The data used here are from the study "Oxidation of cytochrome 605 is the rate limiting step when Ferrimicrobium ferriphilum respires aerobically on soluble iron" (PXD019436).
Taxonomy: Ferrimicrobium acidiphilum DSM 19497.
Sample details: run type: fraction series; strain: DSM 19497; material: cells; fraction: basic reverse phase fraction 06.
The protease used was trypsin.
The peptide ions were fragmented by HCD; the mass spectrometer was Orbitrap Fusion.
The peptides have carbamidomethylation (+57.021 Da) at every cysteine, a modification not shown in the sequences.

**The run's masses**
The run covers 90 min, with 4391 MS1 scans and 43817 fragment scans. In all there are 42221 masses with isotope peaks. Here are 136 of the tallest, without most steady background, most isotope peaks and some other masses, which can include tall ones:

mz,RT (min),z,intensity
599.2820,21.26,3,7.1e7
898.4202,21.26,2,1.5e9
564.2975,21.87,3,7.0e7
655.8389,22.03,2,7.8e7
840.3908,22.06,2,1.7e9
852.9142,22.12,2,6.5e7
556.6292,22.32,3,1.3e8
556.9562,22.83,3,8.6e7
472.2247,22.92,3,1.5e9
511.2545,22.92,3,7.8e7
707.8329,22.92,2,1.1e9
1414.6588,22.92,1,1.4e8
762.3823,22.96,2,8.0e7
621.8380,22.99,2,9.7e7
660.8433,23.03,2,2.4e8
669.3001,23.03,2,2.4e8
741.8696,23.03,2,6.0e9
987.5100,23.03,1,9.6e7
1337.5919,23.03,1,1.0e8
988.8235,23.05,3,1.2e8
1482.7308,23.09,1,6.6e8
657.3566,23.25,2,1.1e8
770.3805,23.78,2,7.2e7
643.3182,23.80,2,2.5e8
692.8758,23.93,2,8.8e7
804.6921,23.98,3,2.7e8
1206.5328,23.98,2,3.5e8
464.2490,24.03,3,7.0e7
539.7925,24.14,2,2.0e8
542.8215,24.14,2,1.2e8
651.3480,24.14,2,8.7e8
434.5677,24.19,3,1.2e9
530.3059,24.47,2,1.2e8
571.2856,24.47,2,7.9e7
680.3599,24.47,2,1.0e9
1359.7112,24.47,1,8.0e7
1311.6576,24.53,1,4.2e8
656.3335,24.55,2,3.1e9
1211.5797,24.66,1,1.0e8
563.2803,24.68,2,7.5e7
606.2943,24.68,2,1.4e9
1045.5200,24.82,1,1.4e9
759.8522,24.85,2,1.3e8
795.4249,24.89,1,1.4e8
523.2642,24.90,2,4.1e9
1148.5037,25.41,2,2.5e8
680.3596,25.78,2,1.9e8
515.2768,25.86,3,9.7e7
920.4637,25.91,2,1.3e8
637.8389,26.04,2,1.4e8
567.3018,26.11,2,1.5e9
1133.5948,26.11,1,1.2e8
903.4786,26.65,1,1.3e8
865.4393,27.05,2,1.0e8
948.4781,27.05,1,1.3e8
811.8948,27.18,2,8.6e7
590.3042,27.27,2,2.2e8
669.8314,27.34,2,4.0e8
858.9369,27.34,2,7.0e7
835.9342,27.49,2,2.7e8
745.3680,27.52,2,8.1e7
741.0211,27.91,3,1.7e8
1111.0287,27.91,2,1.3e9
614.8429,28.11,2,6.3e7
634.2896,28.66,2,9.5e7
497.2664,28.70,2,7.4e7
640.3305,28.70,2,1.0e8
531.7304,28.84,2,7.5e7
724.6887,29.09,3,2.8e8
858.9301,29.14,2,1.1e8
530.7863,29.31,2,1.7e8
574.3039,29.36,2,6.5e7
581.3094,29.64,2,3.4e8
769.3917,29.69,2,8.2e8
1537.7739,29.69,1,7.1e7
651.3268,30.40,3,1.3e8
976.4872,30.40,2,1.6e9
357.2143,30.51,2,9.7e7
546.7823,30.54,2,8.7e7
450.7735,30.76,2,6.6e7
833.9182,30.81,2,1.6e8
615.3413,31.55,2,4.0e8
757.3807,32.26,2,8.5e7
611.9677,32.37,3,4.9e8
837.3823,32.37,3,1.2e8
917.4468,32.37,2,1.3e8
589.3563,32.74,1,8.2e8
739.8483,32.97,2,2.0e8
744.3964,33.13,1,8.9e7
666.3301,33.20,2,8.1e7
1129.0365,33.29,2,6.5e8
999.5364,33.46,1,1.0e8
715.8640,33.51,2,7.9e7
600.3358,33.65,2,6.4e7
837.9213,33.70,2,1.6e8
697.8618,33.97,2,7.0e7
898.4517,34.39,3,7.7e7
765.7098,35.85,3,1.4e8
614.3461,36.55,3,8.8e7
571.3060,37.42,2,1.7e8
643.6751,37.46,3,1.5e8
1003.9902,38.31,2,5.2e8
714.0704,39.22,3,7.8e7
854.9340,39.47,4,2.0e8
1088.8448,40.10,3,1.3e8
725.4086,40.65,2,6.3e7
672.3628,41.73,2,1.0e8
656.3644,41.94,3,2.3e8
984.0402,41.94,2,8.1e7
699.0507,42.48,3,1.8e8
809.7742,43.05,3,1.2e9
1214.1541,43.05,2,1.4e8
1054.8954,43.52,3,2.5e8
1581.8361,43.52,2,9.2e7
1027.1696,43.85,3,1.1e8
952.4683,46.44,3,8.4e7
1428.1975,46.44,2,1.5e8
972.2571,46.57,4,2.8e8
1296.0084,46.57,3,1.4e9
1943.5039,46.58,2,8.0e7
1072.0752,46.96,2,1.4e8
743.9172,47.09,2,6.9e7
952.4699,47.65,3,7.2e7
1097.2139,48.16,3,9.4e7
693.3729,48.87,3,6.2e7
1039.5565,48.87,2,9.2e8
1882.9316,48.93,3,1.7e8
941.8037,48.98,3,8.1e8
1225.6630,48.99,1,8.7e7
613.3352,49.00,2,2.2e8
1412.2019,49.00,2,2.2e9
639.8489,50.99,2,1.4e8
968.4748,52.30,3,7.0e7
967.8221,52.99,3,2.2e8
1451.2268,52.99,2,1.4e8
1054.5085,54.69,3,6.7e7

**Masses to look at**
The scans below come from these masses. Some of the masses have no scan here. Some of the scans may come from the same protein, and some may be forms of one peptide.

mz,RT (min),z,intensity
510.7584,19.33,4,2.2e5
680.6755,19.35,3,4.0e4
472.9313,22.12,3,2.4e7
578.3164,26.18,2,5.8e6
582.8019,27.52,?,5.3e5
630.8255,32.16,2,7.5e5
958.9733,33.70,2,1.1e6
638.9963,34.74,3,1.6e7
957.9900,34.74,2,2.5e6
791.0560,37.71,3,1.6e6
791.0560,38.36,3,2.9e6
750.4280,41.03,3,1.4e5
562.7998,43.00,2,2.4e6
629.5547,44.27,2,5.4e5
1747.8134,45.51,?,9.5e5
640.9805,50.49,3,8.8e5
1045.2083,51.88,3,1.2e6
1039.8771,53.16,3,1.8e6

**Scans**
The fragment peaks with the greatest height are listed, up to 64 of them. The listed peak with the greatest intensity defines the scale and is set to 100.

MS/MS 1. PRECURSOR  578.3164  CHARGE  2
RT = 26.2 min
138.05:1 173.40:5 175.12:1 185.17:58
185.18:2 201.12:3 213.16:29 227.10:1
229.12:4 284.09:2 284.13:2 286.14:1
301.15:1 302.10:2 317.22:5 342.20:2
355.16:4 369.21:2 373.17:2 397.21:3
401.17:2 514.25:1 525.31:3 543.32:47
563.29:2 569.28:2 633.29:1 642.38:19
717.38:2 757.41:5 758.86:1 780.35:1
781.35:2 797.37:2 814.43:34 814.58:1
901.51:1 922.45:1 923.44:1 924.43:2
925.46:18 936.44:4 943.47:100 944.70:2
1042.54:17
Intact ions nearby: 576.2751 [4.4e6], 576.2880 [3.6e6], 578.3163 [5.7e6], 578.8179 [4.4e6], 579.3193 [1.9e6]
Shortlist:
1. IVEGDVPEGLK: firm, 99%
Protein: Chaperone protein ClpB (clpB, A0A0D8FVV8)
Assigned peaks:
- a2+, 185.17
- internal-VE-CO, 201.12
- b2+, 213.16
- internal-PE, 227.10
- internal-VE, 229.12
- internal-EGD-H2O, 284.09
- internal-PEG, 284.13
- internal-VEG, 286.14
- internal-EGD, 302.10
- y3+, 317.22
- b3+, 342.20
- internal-PEGL, 397.21
- internal-VEGD, 401.17
- b5+, 514.25
- y5-H2O+, 525.31
- y5+, 543.32
- y6+, 642.38
- y7+, 757.41
- y8+, 814.43
- y9-H2O+, 925.46
- y9+, 943.47
- y10+, 1042.54

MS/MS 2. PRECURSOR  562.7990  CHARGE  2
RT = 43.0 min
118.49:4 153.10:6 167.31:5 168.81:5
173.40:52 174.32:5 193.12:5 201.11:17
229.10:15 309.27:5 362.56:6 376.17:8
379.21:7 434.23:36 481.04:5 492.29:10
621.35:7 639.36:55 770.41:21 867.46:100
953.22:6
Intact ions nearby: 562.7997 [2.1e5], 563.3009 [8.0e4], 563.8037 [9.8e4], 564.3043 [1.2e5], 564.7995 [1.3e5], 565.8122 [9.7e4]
Shortlist:
1. SGLPMFLFGR: firm, 99%
Protein: Chemotaxis phosphatase CheX-like domain-containing protein (FEAC_12450, A0A0D8FUY2)
Assigned peaks:
- internal-PM-CO, 201.11
- internal-PM, 229.10
- internal-PMF, 376.17
- y3+, 379.21
- y7++, 434.23
- y4+, 492.29
- y5+, 639.36
- y6+, 770.41
- y7+, 867.46

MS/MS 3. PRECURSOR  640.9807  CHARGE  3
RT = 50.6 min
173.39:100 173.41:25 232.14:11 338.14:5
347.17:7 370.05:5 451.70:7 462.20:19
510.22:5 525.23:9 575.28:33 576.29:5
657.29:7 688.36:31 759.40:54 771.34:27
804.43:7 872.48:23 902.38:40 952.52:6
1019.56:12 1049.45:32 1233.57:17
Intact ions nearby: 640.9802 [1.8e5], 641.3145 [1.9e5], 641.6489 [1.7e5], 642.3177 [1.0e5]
Shortlist:
1. AHSDVFNMFLAILDDGR: firm, 99%
Protein: Chaperone protein ClpB (clpB, A0A0D8FVV8)
Assigned peaks:
- y2+, 232.14
- y3+, 347.17
- b8++, 451.70
- y4+, 462.20
- b9++, 525.23
- y5+, 575.28
- y6+, 688.36
- y7+, 759.40
- b7+, 771.34
- y8+, 872.48
- b8+, 902.38
- y9+, 1019.56
- b9+, 1049.45
- b11+, 1233.57

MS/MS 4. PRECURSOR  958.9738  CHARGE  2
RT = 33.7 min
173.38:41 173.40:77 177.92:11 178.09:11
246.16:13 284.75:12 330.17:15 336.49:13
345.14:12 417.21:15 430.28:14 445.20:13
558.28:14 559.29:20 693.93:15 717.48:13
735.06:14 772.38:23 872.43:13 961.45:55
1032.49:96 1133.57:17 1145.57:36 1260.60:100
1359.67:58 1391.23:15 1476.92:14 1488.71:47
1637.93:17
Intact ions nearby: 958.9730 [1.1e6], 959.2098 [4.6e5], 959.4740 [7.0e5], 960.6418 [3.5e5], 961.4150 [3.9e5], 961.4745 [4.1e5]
Shortlist:
1. ISEVEVDIANCQEALAR: firm, 99%
Protein: Chromosome partition protein Smc (smc3, A0A0D8FR47)
Assigned peaks:
- y2+, 246.16
- b3+, 330.17
- y4+, 430.28
- internal-SEVE, 445.20
- b5+, 558.28
- b7+, 772.38
- y8+, 961.45
- y9+, 1032.49
- y10+, 1145.57
- y11+, 1260.60
- y12+, 1359.67
- y13+, 1488.71

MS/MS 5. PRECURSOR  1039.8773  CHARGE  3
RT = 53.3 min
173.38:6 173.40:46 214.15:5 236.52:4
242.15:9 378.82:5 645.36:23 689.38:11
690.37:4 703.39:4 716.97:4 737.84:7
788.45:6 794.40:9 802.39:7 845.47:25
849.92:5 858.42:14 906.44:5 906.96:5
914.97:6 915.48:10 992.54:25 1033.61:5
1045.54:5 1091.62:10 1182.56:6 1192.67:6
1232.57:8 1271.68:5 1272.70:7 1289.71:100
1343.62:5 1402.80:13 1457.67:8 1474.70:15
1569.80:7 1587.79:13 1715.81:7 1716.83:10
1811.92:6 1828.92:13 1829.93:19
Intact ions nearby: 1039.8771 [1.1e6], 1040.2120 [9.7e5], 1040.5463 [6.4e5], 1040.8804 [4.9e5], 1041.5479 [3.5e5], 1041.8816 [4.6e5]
Shortlist:
1. EMGDSYLSVEHLLIQLPTVFGVTAEQIK: good, 90%
Protein: Chaperone protein ClpB (clpB, A0A0D8FVV8)
Assigned peaks:
- internal-IQ-CO, 214.15
- internal-IQ, 242.15
- y12++, 645.36
- y6+, 689.38
- b13++, 737.84
- y7+, 788.45
- b14++, 794.40
- y8+, 845.47
- b15-NH3++, 849.92
- b15++, 858.42
- b16-NH3++, 906.44
- b16++, 914.97
- b16++ isotope, 915.48
- y9+, 992.54
- y10+, 1091.62
- y11+, 1192.67
- y12-H2O+, 1271.68
- y12-NH3+, 1272.70
- y12+, 1289.71
- b12-H2O+, 1343.62
- y13+, 1402.80
- b13+, 1474.70
- b14+, 1587.79
- b15+, 1715.81
- b16-NH3+, 1811.92
- b16+, 1828.92
- b16+ isotope, 1829.93

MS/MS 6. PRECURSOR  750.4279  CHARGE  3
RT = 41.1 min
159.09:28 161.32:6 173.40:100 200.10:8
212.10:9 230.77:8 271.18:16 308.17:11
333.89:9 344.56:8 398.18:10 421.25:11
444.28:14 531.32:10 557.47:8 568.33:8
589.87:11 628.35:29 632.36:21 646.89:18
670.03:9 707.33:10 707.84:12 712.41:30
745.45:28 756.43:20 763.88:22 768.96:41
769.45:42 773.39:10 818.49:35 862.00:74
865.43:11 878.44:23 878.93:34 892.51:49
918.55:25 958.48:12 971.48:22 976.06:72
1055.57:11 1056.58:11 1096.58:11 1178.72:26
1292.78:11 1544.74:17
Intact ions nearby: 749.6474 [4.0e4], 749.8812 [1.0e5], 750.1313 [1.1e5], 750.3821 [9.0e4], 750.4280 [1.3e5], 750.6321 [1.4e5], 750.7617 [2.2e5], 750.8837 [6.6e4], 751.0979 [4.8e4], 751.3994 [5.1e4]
Shortlist:
1. AAGVDLSVLMNPVLIKPTAPSR: firm, 99%
Protein: Cobyric acid synthase (cobQ2, A0A0D8FTU4)
Assigned peaks:
- b3+, 200.10
- y11++, 589.87
- y6+, 628.35
- y12++, 646.89
- y13++, 712.41
- y7+, 756.43
- y14++, 768.96
- y14++ isotope, 769.45
- y15++, 818.49
- y16++, 862.00
- y17++, 918.55
- y18++, 976.06
- y11+, 1178.72
- y12+, 1292.78

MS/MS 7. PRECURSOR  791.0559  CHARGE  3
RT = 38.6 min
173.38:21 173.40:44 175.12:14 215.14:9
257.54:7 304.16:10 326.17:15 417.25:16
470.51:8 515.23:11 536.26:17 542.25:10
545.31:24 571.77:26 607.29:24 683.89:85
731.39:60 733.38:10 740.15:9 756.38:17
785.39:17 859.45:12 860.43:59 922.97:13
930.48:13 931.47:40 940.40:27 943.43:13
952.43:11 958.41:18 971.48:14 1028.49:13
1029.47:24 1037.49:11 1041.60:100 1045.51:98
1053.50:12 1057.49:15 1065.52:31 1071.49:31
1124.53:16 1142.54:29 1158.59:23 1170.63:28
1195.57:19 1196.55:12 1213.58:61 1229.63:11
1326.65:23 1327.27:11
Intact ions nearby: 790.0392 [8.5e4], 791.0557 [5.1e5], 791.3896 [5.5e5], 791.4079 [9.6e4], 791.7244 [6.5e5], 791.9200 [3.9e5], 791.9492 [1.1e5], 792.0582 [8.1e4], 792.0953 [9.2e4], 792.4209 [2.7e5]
Shortlist:
1. ELADDREELAALNAQ[+0.9840]WQLER: firm, 98%
Protein: Chaperone protein ClpB (clpB, A0A0D8FVV8)
Assigned peaks:
- y1+, 175.12
- a2+, 215.14
- y2+, 304.16
- y3+, 417.25
- b9++, 536.26
- y4+, 545.31
- b10++, 571.77
- b11++, 607.29
- y5+, 731.39
- b14++, 756.38
- precursor-NH3+++, 785.39
- y6+, 860.43
- y7+, 931.47
- b8-H2O+, 940.40
- b8+, 958.41
- y8-NH3+, 1028.49
- y8+, 1045.51
- b9-H2O+, 1053.50
- b9+, 1071.49
- b10-H2O+, 1124.53
- b10+, 1142.54
- y9+, 1158.59
- b11-H2O+, 1195.57
- b11-NH3+, 1196.55
- b11+, 1213.58
- y10+, 1229.63
- b12+, 1326.65

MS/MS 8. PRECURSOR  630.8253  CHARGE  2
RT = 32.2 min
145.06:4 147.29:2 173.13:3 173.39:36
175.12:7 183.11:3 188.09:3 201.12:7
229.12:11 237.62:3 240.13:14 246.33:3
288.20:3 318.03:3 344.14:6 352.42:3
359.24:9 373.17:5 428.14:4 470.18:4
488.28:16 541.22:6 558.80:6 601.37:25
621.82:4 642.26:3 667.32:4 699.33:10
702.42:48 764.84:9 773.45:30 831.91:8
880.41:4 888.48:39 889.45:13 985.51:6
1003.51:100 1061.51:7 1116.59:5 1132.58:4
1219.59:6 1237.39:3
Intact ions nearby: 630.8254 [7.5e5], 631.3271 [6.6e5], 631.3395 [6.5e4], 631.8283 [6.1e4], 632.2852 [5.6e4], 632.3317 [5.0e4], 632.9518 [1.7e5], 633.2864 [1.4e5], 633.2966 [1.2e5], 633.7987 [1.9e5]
Shortlist:
1. GSIDDATLEALR: firm, 99%
Protein: Phosphatidate cytidylyltransferase (cdsA, A0A0D8FVX6)
Assigned peaks:
- b2+, 145.06
- internal-SI-CO, 173.13
- y1+, 175.12
- internal-SI-H2O, 183.11
- internal-SI, 201.12
- internal-ID, 229.12
- b3-H2O+, 240.13
- y2+, 288.20
- internal-IDD, 344.14
- y3+, 359.24
- b4+, 373.17
- y4+, 488.28
- b6-H2O+, 541.22
- y10++, 558.80
- y5+, 601.37
- precursor-H2O++, 621.82
- y6+, 702.42
- y7+, 773.45
- y8+, 888.48
- y9+, 1003.51
- y10+, 1116.59

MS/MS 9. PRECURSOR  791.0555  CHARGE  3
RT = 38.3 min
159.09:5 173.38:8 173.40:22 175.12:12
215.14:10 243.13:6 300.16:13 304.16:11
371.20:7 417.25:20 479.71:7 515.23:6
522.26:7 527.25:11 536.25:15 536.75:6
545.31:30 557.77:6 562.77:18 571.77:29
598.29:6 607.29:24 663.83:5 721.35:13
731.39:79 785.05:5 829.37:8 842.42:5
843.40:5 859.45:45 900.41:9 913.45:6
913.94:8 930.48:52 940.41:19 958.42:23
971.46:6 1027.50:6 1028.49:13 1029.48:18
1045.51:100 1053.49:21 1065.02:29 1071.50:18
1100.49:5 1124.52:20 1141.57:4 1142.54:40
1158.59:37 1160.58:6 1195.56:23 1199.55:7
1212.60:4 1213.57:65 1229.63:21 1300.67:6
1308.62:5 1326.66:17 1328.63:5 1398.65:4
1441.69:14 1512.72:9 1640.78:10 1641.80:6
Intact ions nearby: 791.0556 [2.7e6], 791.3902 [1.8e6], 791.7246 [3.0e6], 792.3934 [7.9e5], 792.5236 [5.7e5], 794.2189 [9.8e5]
Same precursor as scan 7 and at about the same time. A modification may sit on another residue here, which would move the fragments between the two sites. Shared peaks include scan 7's y1+, y2+, y3+, y4+, y5+, y8+, y9+ and y10+.
Shortlist:
1. ELADDREELAALN[+0.9840]AQWQLER: firm, 99%
Protein: Chaperone protein ClpB (clpB, A0A0D8FVV8)
Assigned peaks:
- immonium W, 159.09
- y1+, 175.12
- a2+, 215.14
- b2+, 243.13
- internal-LAD, 300.16
- y2+, 304.16
- internal-QLE, 371.20
- y3+, 417.25
- b8++, 479.71
- b9-H2O++, 527.25
- b9++, 536.25
- y4+, 545.31
- b10-H2O++, 562.77
- b10++, 571.77
- b11-H2O++, 598.29
- b11++, 607.29
- b12++, 663.83
- b13++, 721.35
- y5+, 731.39
- b7+, 829.37
- y6-NH3+, 842.42
- y6+, 859.45
- y7-NH3+, 913.45
- b16++, 913.94
- y7+, 930.48
- b8-H2O+, 940.41
- b8+, 958.42
- y8-H2O+, 1027.50
- y8-NH3+, 1028.49
- y8+, 1045.51
- b9-H2O+, 1053.49
- y18++, 1065.02
- b9+, 1071.50
- b10-H2O+, 1124.52
- y9-NH3+, 1141.57
- b10+, 1142.54
- y9+, 1158.59
- b11-H2O+, 1195.56
- y10-NH3+, 1212.60
- b11+, 1213.57
- y10+, 1229.63
- y11+, 1300.67
- b12+, 1326.66
- b13+, 1441.69
- b14+, 1512.72
- b15+, 1640.78

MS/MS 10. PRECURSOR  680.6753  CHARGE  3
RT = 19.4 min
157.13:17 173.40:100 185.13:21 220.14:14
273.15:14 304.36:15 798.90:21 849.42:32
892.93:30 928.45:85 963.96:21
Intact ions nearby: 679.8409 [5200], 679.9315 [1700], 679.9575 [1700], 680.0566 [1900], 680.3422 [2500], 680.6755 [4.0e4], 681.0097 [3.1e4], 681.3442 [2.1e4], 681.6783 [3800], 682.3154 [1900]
Shortlist:
1. LAASTTESTSASHVSQGHLR: good, 90%
Protein: Cobyric acid synthase (cobQ2, A0A0D8FTU4)
Assigned peaks:
- a2+, 157.13
- b2+, 185.13
- y15++, 798.90
- y16++, 849.42
- y17++, 892.93
- y18++, 928.45
- y19++, 963.96

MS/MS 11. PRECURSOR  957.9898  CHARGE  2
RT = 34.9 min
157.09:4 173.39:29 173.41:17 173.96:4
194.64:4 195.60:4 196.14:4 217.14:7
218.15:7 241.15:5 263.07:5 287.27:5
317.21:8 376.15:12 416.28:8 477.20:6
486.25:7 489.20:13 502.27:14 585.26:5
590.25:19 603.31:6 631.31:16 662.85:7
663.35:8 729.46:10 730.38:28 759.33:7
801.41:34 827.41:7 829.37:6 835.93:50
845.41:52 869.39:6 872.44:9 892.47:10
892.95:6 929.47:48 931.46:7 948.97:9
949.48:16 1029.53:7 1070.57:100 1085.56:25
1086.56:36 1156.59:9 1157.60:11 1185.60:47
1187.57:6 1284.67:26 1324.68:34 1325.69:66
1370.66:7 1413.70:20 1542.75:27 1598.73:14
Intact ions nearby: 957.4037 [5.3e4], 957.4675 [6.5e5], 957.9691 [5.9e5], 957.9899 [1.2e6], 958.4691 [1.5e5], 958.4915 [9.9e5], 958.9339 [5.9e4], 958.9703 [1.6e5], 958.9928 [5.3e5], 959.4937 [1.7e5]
Shortlist:
1. MLKEEVDPEDIAEVVAK: firm, 99%
Protein: Chaperone protein ClpB (clpB, A0A0D8FVV8)
Assigned peaks:
- a2+, 217.14
- y2+, 218.15
- y3+, 317.21
- y4+, 416.28
- internal-KEEV, 486.25
- b4+, 502.27
- b10-NH3++, 585.26
- b5+, 631.31
- y7+, 729.46
- b6+, 730.38
- y15++, 835.93
- b7+, 845.41
- y16++, 892.47
- precursor-H2O++, 948.97
- precursor-NH3++, 949.48
- y10+, 1070.57
- y11+, 1185.60
- y12+, 1284.67
- b12+, 1370.66
- y13+, 1413.70
- y14+, 1542.75

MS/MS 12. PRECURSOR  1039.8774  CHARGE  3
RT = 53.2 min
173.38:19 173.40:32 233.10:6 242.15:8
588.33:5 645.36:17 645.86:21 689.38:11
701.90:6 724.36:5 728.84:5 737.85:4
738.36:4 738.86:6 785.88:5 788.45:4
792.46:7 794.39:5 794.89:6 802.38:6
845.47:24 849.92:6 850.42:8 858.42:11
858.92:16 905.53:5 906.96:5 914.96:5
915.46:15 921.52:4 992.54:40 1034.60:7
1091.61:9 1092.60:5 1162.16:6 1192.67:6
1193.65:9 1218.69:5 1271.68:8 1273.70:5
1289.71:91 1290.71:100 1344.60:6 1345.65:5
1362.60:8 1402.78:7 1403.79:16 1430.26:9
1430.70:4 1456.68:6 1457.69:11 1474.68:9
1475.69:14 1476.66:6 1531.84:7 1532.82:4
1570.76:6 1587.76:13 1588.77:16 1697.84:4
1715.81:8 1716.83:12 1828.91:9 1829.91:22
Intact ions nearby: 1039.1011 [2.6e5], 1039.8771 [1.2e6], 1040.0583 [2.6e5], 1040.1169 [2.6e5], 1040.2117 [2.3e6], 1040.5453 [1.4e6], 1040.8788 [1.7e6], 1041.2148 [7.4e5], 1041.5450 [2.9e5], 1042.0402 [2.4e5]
Same precursor as scan 5 and at about the same time. Shared peaks include that scan's y7+, y8+, y9+, y10+, y11+, y12+, y12++ and y13+.
Shortlist:
1. EMGDSYLSVEHLLIQLPTVFGVTAEQIK: good, 90%
Protein: Chaperone protein ClpB (clpB, A0A0D8FVV8)
Assigned peaks:
- a2+, 233.10
- internal-IQ, 242.15
- y5+, 588.33
- y12++, 645.36
- y12++ isotope, 645.86
- y6+, 689.38
- y13++, 701.90
- b13-H2O++, 728.84
- b13++, 737.85
- b13++ isotope, 738.36
- b13++ 2nd isotope, 738.86
- y7+, 788.45
- b14++, 794.39
- b14++ isotope, 794.89
- y8+, 845.47
- b15-NH3++, 849.92
- b15-NH3++ isotope, 850.42
- b15++, 858.42
- b15++ isotope, 858.92
- b16++, 914.96
- y9+, 992.54
- y10+, 1091.61
- y11+, 1192.67
- y12-H2O+, 1271.68
- y12+, 1289.71
- y23-H2O++, 1290.71
- y13+, 1402.78
- b13-H2O+, 1456.68
- b13+, 1474.68
- b13+ isotope, 1475.69
- b14+, 1587.76
- b14+ isotope, 1588.77
- b15-H2O+, 1697.84
- b15+, 1715.81
- b15+ isotope, 1716.83
- b16+, 1828.91

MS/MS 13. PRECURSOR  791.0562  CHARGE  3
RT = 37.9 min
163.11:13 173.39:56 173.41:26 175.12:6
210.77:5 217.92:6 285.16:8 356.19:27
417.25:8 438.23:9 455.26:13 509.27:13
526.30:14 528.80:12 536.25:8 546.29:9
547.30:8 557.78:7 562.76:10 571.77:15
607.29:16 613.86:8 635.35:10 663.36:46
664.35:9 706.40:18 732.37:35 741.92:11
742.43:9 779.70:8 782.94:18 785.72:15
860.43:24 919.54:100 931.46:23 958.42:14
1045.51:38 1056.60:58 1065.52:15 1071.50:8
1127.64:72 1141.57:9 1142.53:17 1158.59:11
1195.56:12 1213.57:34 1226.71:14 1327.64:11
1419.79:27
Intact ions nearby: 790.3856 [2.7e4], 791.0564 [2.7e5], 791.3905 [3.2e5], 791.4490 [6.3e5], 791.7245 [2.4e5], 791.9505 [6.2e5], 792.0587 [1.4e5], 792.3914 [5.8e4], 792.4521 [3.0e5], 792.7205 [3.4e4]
Same precursor as scan 7. A modification may sit on another residue here, which would move the fragments between the two sites. The peaks in common include that scan's b11+, b11++, y1+, y3+, y6+, y7+, y8+ and y9+.
Shortlist:
1. ELADDREELAALNAQWQ[+0.9840]LER: firm, 98%
Protein: Chaperone protein ClpB (clpB, A0A0D8FVV8)
Assigned peaks:
- y1+, 175.12
- y3+, 417.25
- b9++, 536.25
- y4+, 546.29
- b10-H2O++, 562.76
- b10++, 571.77
- b11++, 607.29
- y5+, 732.37
- y6+, 860.43
- y7+, 931.46
- b8+, 958.42
- y8+, 1045.51
- b9+, 1071.50
- y9-NH3+, 1141.57
- b10+, 1142.53
- y9+, 1158.59
- b11-H2O+, 1195.56
- b11+, 1213.57

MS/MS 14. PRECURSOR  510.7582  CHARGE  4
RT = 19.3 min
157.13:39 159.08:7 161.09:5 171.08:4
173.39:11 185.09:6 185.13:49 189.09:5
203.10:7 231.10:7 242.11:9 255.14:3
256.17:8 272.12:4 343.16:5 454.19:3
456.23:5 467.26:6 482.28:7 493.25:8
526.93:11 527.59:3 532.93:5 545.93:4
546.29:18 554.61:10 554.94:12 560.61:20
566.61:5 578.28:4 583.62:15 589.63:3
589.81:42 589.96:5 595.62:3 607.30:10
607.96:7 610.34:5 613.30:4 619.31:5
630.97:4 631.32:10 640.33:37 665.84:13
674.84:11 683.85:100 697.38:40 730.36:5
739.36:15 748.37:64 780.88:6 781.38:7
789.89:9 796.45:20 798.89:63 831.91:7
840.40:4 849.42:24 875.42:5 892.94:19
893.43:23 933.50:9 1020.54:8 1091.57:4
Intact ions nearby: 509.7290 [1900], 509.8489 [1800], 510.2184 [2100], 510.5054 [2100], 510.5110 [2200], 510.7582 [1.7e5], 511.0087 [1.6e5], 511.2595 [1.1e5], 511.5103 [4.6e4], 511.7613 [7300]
The same neutral mass as scan 10, at another charge and at about the same time. Recurring here: that scan's b2+, y15++, y16++ and y17++.
Shortlist:
1. LAASTTESTSASHVSQGHLR: firm, 99%
Protein: Cobyric acid synthase (cobQ2, A0A0D8FTU4)
Assigned peaks:
- a2+, 157.13
- internal-AS, 159.08
- internal-ST-CO, 161.09
- internal-ST-H2O, 171.08
- internal-TT-H2O, 185.09
- b2+, 185.13
- internal-ST, 189.09
- internal-TT, 203.10
- internal-TE, 231.10
- b3+, 256.17
- y13+++, 456.23
- y8++, 467.26
- y4+, 482.28
- y15+++, 532.93
- y10++, 546.29
- y16+++, 566.61
- y11++, 589.81
- y17+++, 595.62
- y5+, 610.34
- y18+++, 619.31
- y12++, 640.33
- y13-H2O++, 674.84
- y13++, 683.85
- y6+, 697.38
- y14-H2O++, 739.36
- y14++, 748.37
- y15-H2O++, 789.89
- y7+, 796.45
- y15++, 798.89
- y16-H2O++, 840.40
- y16++, 849.42
- y17++, 892.94
- y17++ isotope, 893.43
- y8+, 933.50
- y9+, 1020.54
- y10+, 1091.57

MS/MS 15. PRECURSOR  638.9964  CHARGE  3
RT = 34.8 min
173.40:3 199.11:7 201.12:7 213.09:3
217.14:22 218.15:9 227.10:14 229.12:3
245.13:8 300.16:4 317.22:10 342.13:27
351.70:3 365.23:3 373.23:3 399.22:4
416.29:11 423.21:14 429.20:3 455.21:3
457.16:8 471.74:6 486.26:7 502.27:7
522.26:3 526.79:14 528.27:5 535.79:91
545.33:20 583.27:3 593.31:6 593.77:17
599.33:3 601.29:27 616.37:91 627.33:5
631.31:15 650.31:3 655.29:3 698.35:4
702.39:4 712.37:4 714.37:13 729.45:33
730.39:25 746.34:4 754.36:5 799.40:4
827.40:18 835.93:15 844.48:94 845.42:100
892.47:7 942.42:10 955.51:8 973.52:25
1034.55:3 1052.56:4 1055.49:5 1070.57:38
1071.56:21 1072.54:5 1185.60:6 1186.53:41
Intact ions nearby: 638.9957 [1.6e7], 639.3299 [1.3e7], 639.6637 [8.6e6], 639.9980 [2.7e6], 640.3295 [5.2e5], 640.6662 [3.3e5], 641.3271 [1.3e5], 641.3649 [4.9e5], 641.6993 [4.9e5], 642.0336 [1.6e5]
Same neutral mass as scan 11, in a different charge state and at about the same time. Shared peaks include that scan's y2+, y3+, y4+, y7+, y10+, y11+, y15++ and y16++.
Shortlist:
1. MLKEEVDPEDIAEVVAK: firm, 99%
Protein: Chaperone protein ClpB (clpB, A0A0D8FVV8)
Assigned peaks:
- internal-PE-CO, 199.11
- y2-NH3+, 201.12
- internal-DP, 213.09
- a2+, 217.14
- y2+, 218.15
- internal-PE, 227.10
- internal-EV, 229.12
- b2+, 245.13
- internal-DIA, 300.16
- y3+, 317.22
- internal-DPE, 342.13
- y7++, 365.23
- b3+, 373.23
- y4+, 416.29
- b7++, 423.21
- internal-EDIA, 429.20
- internal-PEDI, 455.21
- internal-DPED, 457.16
- b8++, 471.74
- internal-KEEV, 486.26
- b4+, 502.27
- y10-H2O++, 526.79
- y10++, 535.79
- y5+, 545.33
- y11++, 593.31
- b10++, 593.77
- y6+, 616.37
- b5+, 631.31
- b11++, 650.31
- internal-PEDIAE, 655.29
- y13-H2O++, 698.35
- a6+, 702.39
- b6-H2O+, 712.37
- y7+, 729.45
- b6+, 730.39
- b7-H2O+, 827.40
- y15++, 835.93
- y8+, 844.48
- b7+, 845.42
- y16++, 892.47
- y9-H2O+, 955.51
- y9+, 973.52
- y10-H2O+, 1052.56
- y10+, 1070.57
- y11+, 1185.60
- b10+, 1186.53

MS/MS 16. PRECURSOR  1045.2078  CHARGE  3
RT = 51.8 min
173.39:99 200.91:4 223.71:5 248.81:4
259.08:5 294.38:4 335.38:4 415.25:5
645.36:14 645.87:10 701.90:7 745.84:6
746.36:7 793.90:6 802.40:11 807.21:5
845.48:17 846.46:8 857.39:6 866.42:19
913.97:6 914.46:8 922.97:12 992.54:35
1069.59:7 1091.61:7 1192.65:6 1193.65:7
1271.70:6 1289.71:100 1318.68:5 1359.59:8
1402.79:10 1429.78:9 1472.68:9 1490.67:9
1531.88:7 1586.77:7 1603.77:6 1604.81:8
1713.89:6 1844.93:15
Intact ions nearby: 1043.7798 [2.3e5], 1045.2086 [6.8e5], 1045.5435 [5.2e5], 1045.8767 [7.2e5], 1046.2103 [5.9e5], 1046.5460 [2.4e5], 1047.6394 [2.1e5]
Compared with scan 12, the neutral mass is about 15.99 Da heavier. The peaks in common include that scan's y8+, y9+, y10+, y11+, y12+, y12++, y13+ and y13++. Moved by the same mass, divided by the ion's charge: that scan's b13+ to 1490.67, b13++ to 745.84, b14+ to 1603.77, b14++ to 802.40, b15++ to 866.42.
Shortlist:
1. EM[+15.9949]GDSYLSVEHLLIQLPTVFGVTAEQIK: good, 90%
Protein: Chaperone protein ClpB (clpB, A0A0D8FVV8)
Assigned peaks:
- b2-H2O+, 259.08
- y12++, 645.36
- y13++, 701.90
- b13++, 745.84
- b14++, 802.40
- y8+, 845.48
- b15++, 866.42
- b16-H2O++, 913.97
- b16-NH3++, 914.46
- b16++, 922.97
- y9+, 992.54
- y10+, 1091.61
- y11+, 1192.65
- y11+ isotope, 1193.65
- y12-H2O+, 1271.70
- y12+, 1289.71
- b12-H2O+, 1359.59
- y13+, 1402.79
- b13-H2O+, 1472.68
- b13+, 1490.67
- b14+, 1603.77
- b16+, 1844.93

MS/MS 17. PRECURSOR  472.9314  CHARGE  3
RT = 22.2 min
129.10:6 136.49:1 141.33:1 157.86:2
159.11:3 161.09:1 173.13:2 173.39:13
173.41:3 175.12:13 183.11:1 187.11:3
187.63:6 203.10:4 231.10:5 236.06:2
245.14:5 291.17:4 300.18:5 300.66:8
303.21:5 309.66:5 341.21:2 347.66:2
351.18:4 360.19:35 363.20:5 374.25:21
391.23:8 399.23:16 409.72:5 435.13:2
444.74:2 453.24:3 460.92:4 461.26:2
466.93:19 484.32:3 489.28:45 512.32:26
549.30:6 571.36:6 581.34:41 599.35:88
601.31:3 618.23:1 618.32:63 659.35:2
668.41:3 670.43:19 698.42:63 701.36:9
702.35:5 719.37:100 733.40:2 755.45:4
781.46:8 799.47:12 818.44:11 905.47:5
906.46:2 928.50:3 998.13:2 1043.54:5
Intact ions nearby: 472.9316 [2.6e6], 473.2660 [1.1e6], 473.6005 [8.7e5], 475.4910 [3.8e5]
Shortlist:
1. RLELSVTEDAKR: firm, 99%
Protein: Chaperone protein ClpB (clpB, A0A0D8FVV8)
Assigned peaks:
- internal-SV-CO, 159.11
- y1+, 175.12
- internal-SV, 187.11
- y3++, 187.63
- internal-TE-CO, 203.10
- internal-TE, 231.10
- y4++, 245.14
- b5-H2O++, 291.17
- b5++, 300.18
- y5-H2O++, 300.66
- y2+, 303.21
- y5++, 309.66
- y6-H2O++, 351.18
- y6++, 360.19
- y3+, 374.25
- b7-H2O++, 391.23
- b3+, 399.23
- y7++, 409.72
- y8++, 453.24
- precursor-H2O+++, 466.93
- a4+, 484.32
- y4+, 489.28
- b4+, 512.32
- a5+, 571.36
- b5-H2O+, 581.34
- b5+, 599.35
- y5+, 618.32
- a6+, 670.43
- b6+, 698.42
- y6-H2O+, 701.36
- y6-NH3+, 702.35
- y6+, 719.37
- b7-H2O+, 781.46
- b7+, 799.47
- y7+, 818.44
- y8+, 905.47
- b8+, 928.50
- b9+, 1043.54

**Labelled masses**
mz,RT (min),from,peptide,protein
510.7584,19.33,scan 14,LAASTTESTSASHVSQGHLR,cobQ2
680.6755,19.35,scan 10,LAASTTESTSASHVSQGHLR,cobQ2
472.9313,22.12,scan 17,RLELSVTEDAKR,clpB
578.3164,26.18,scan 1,IVEGDVPEGLK,clpB
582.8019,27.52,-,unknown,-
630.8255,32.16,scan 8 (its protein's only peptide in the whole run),GSIDDATLEALR,cdsA (rests on one peptide)
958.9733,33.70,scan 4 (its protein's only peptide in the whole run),ISEVEVDIANCQEALAR,smc3 (rests on one peptide)
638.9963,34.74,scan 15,MLKEEVDPEDIAEVVAK,clpB
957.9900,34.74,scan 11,MLKEEVDPEDIAEVVAK,clpB
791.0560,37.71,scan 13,ELADDREELAALNAQWQ[+0.9840]LER,clpB
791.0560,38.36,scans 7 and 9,ELADDREELAALN[+0.9840]AQWQLER,clpB
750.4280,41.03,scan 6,AAGVDLSVLMNPVLIKPTAPSR,cobQ2
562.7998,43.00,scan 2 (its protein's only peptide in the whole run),SGLPMFLFGR,Chemotaxis phosphatase CheX-like domain-containing protein (A0A0D8FUY2) (rests on one peptide)
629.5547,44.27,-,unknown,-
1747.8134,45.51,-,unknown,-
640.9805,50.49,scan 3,AHSDVFNMFLAILDDGR,clpB
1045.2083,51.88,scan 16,EM[+15.9949]GDSYLSVEHLLIQLPTVFGVTAEQIK,clpB
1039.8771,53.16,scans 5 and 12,EMGDSYLSVEHLLIQLPTVFGVTAEQIK,clpB

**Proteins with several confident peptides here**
- Scans 1, 3, 5, 7, 9, 11, 12, 13, 15, 16 and 17: 6 peptides of Chaperone protein ClpB (clpB, A0A0D8FVV8). These scans cover residues 98-125, 211-221, 435-454, 517-533, 673-689 and 760-771 of its 826 residues.
- Scans 6, 10 and 14: 2 peptides of Cobyric acid synthase (cobQ2, A0A0D8FTU4). These scans cover residues 69-90 and 248-267 of its 514 residues.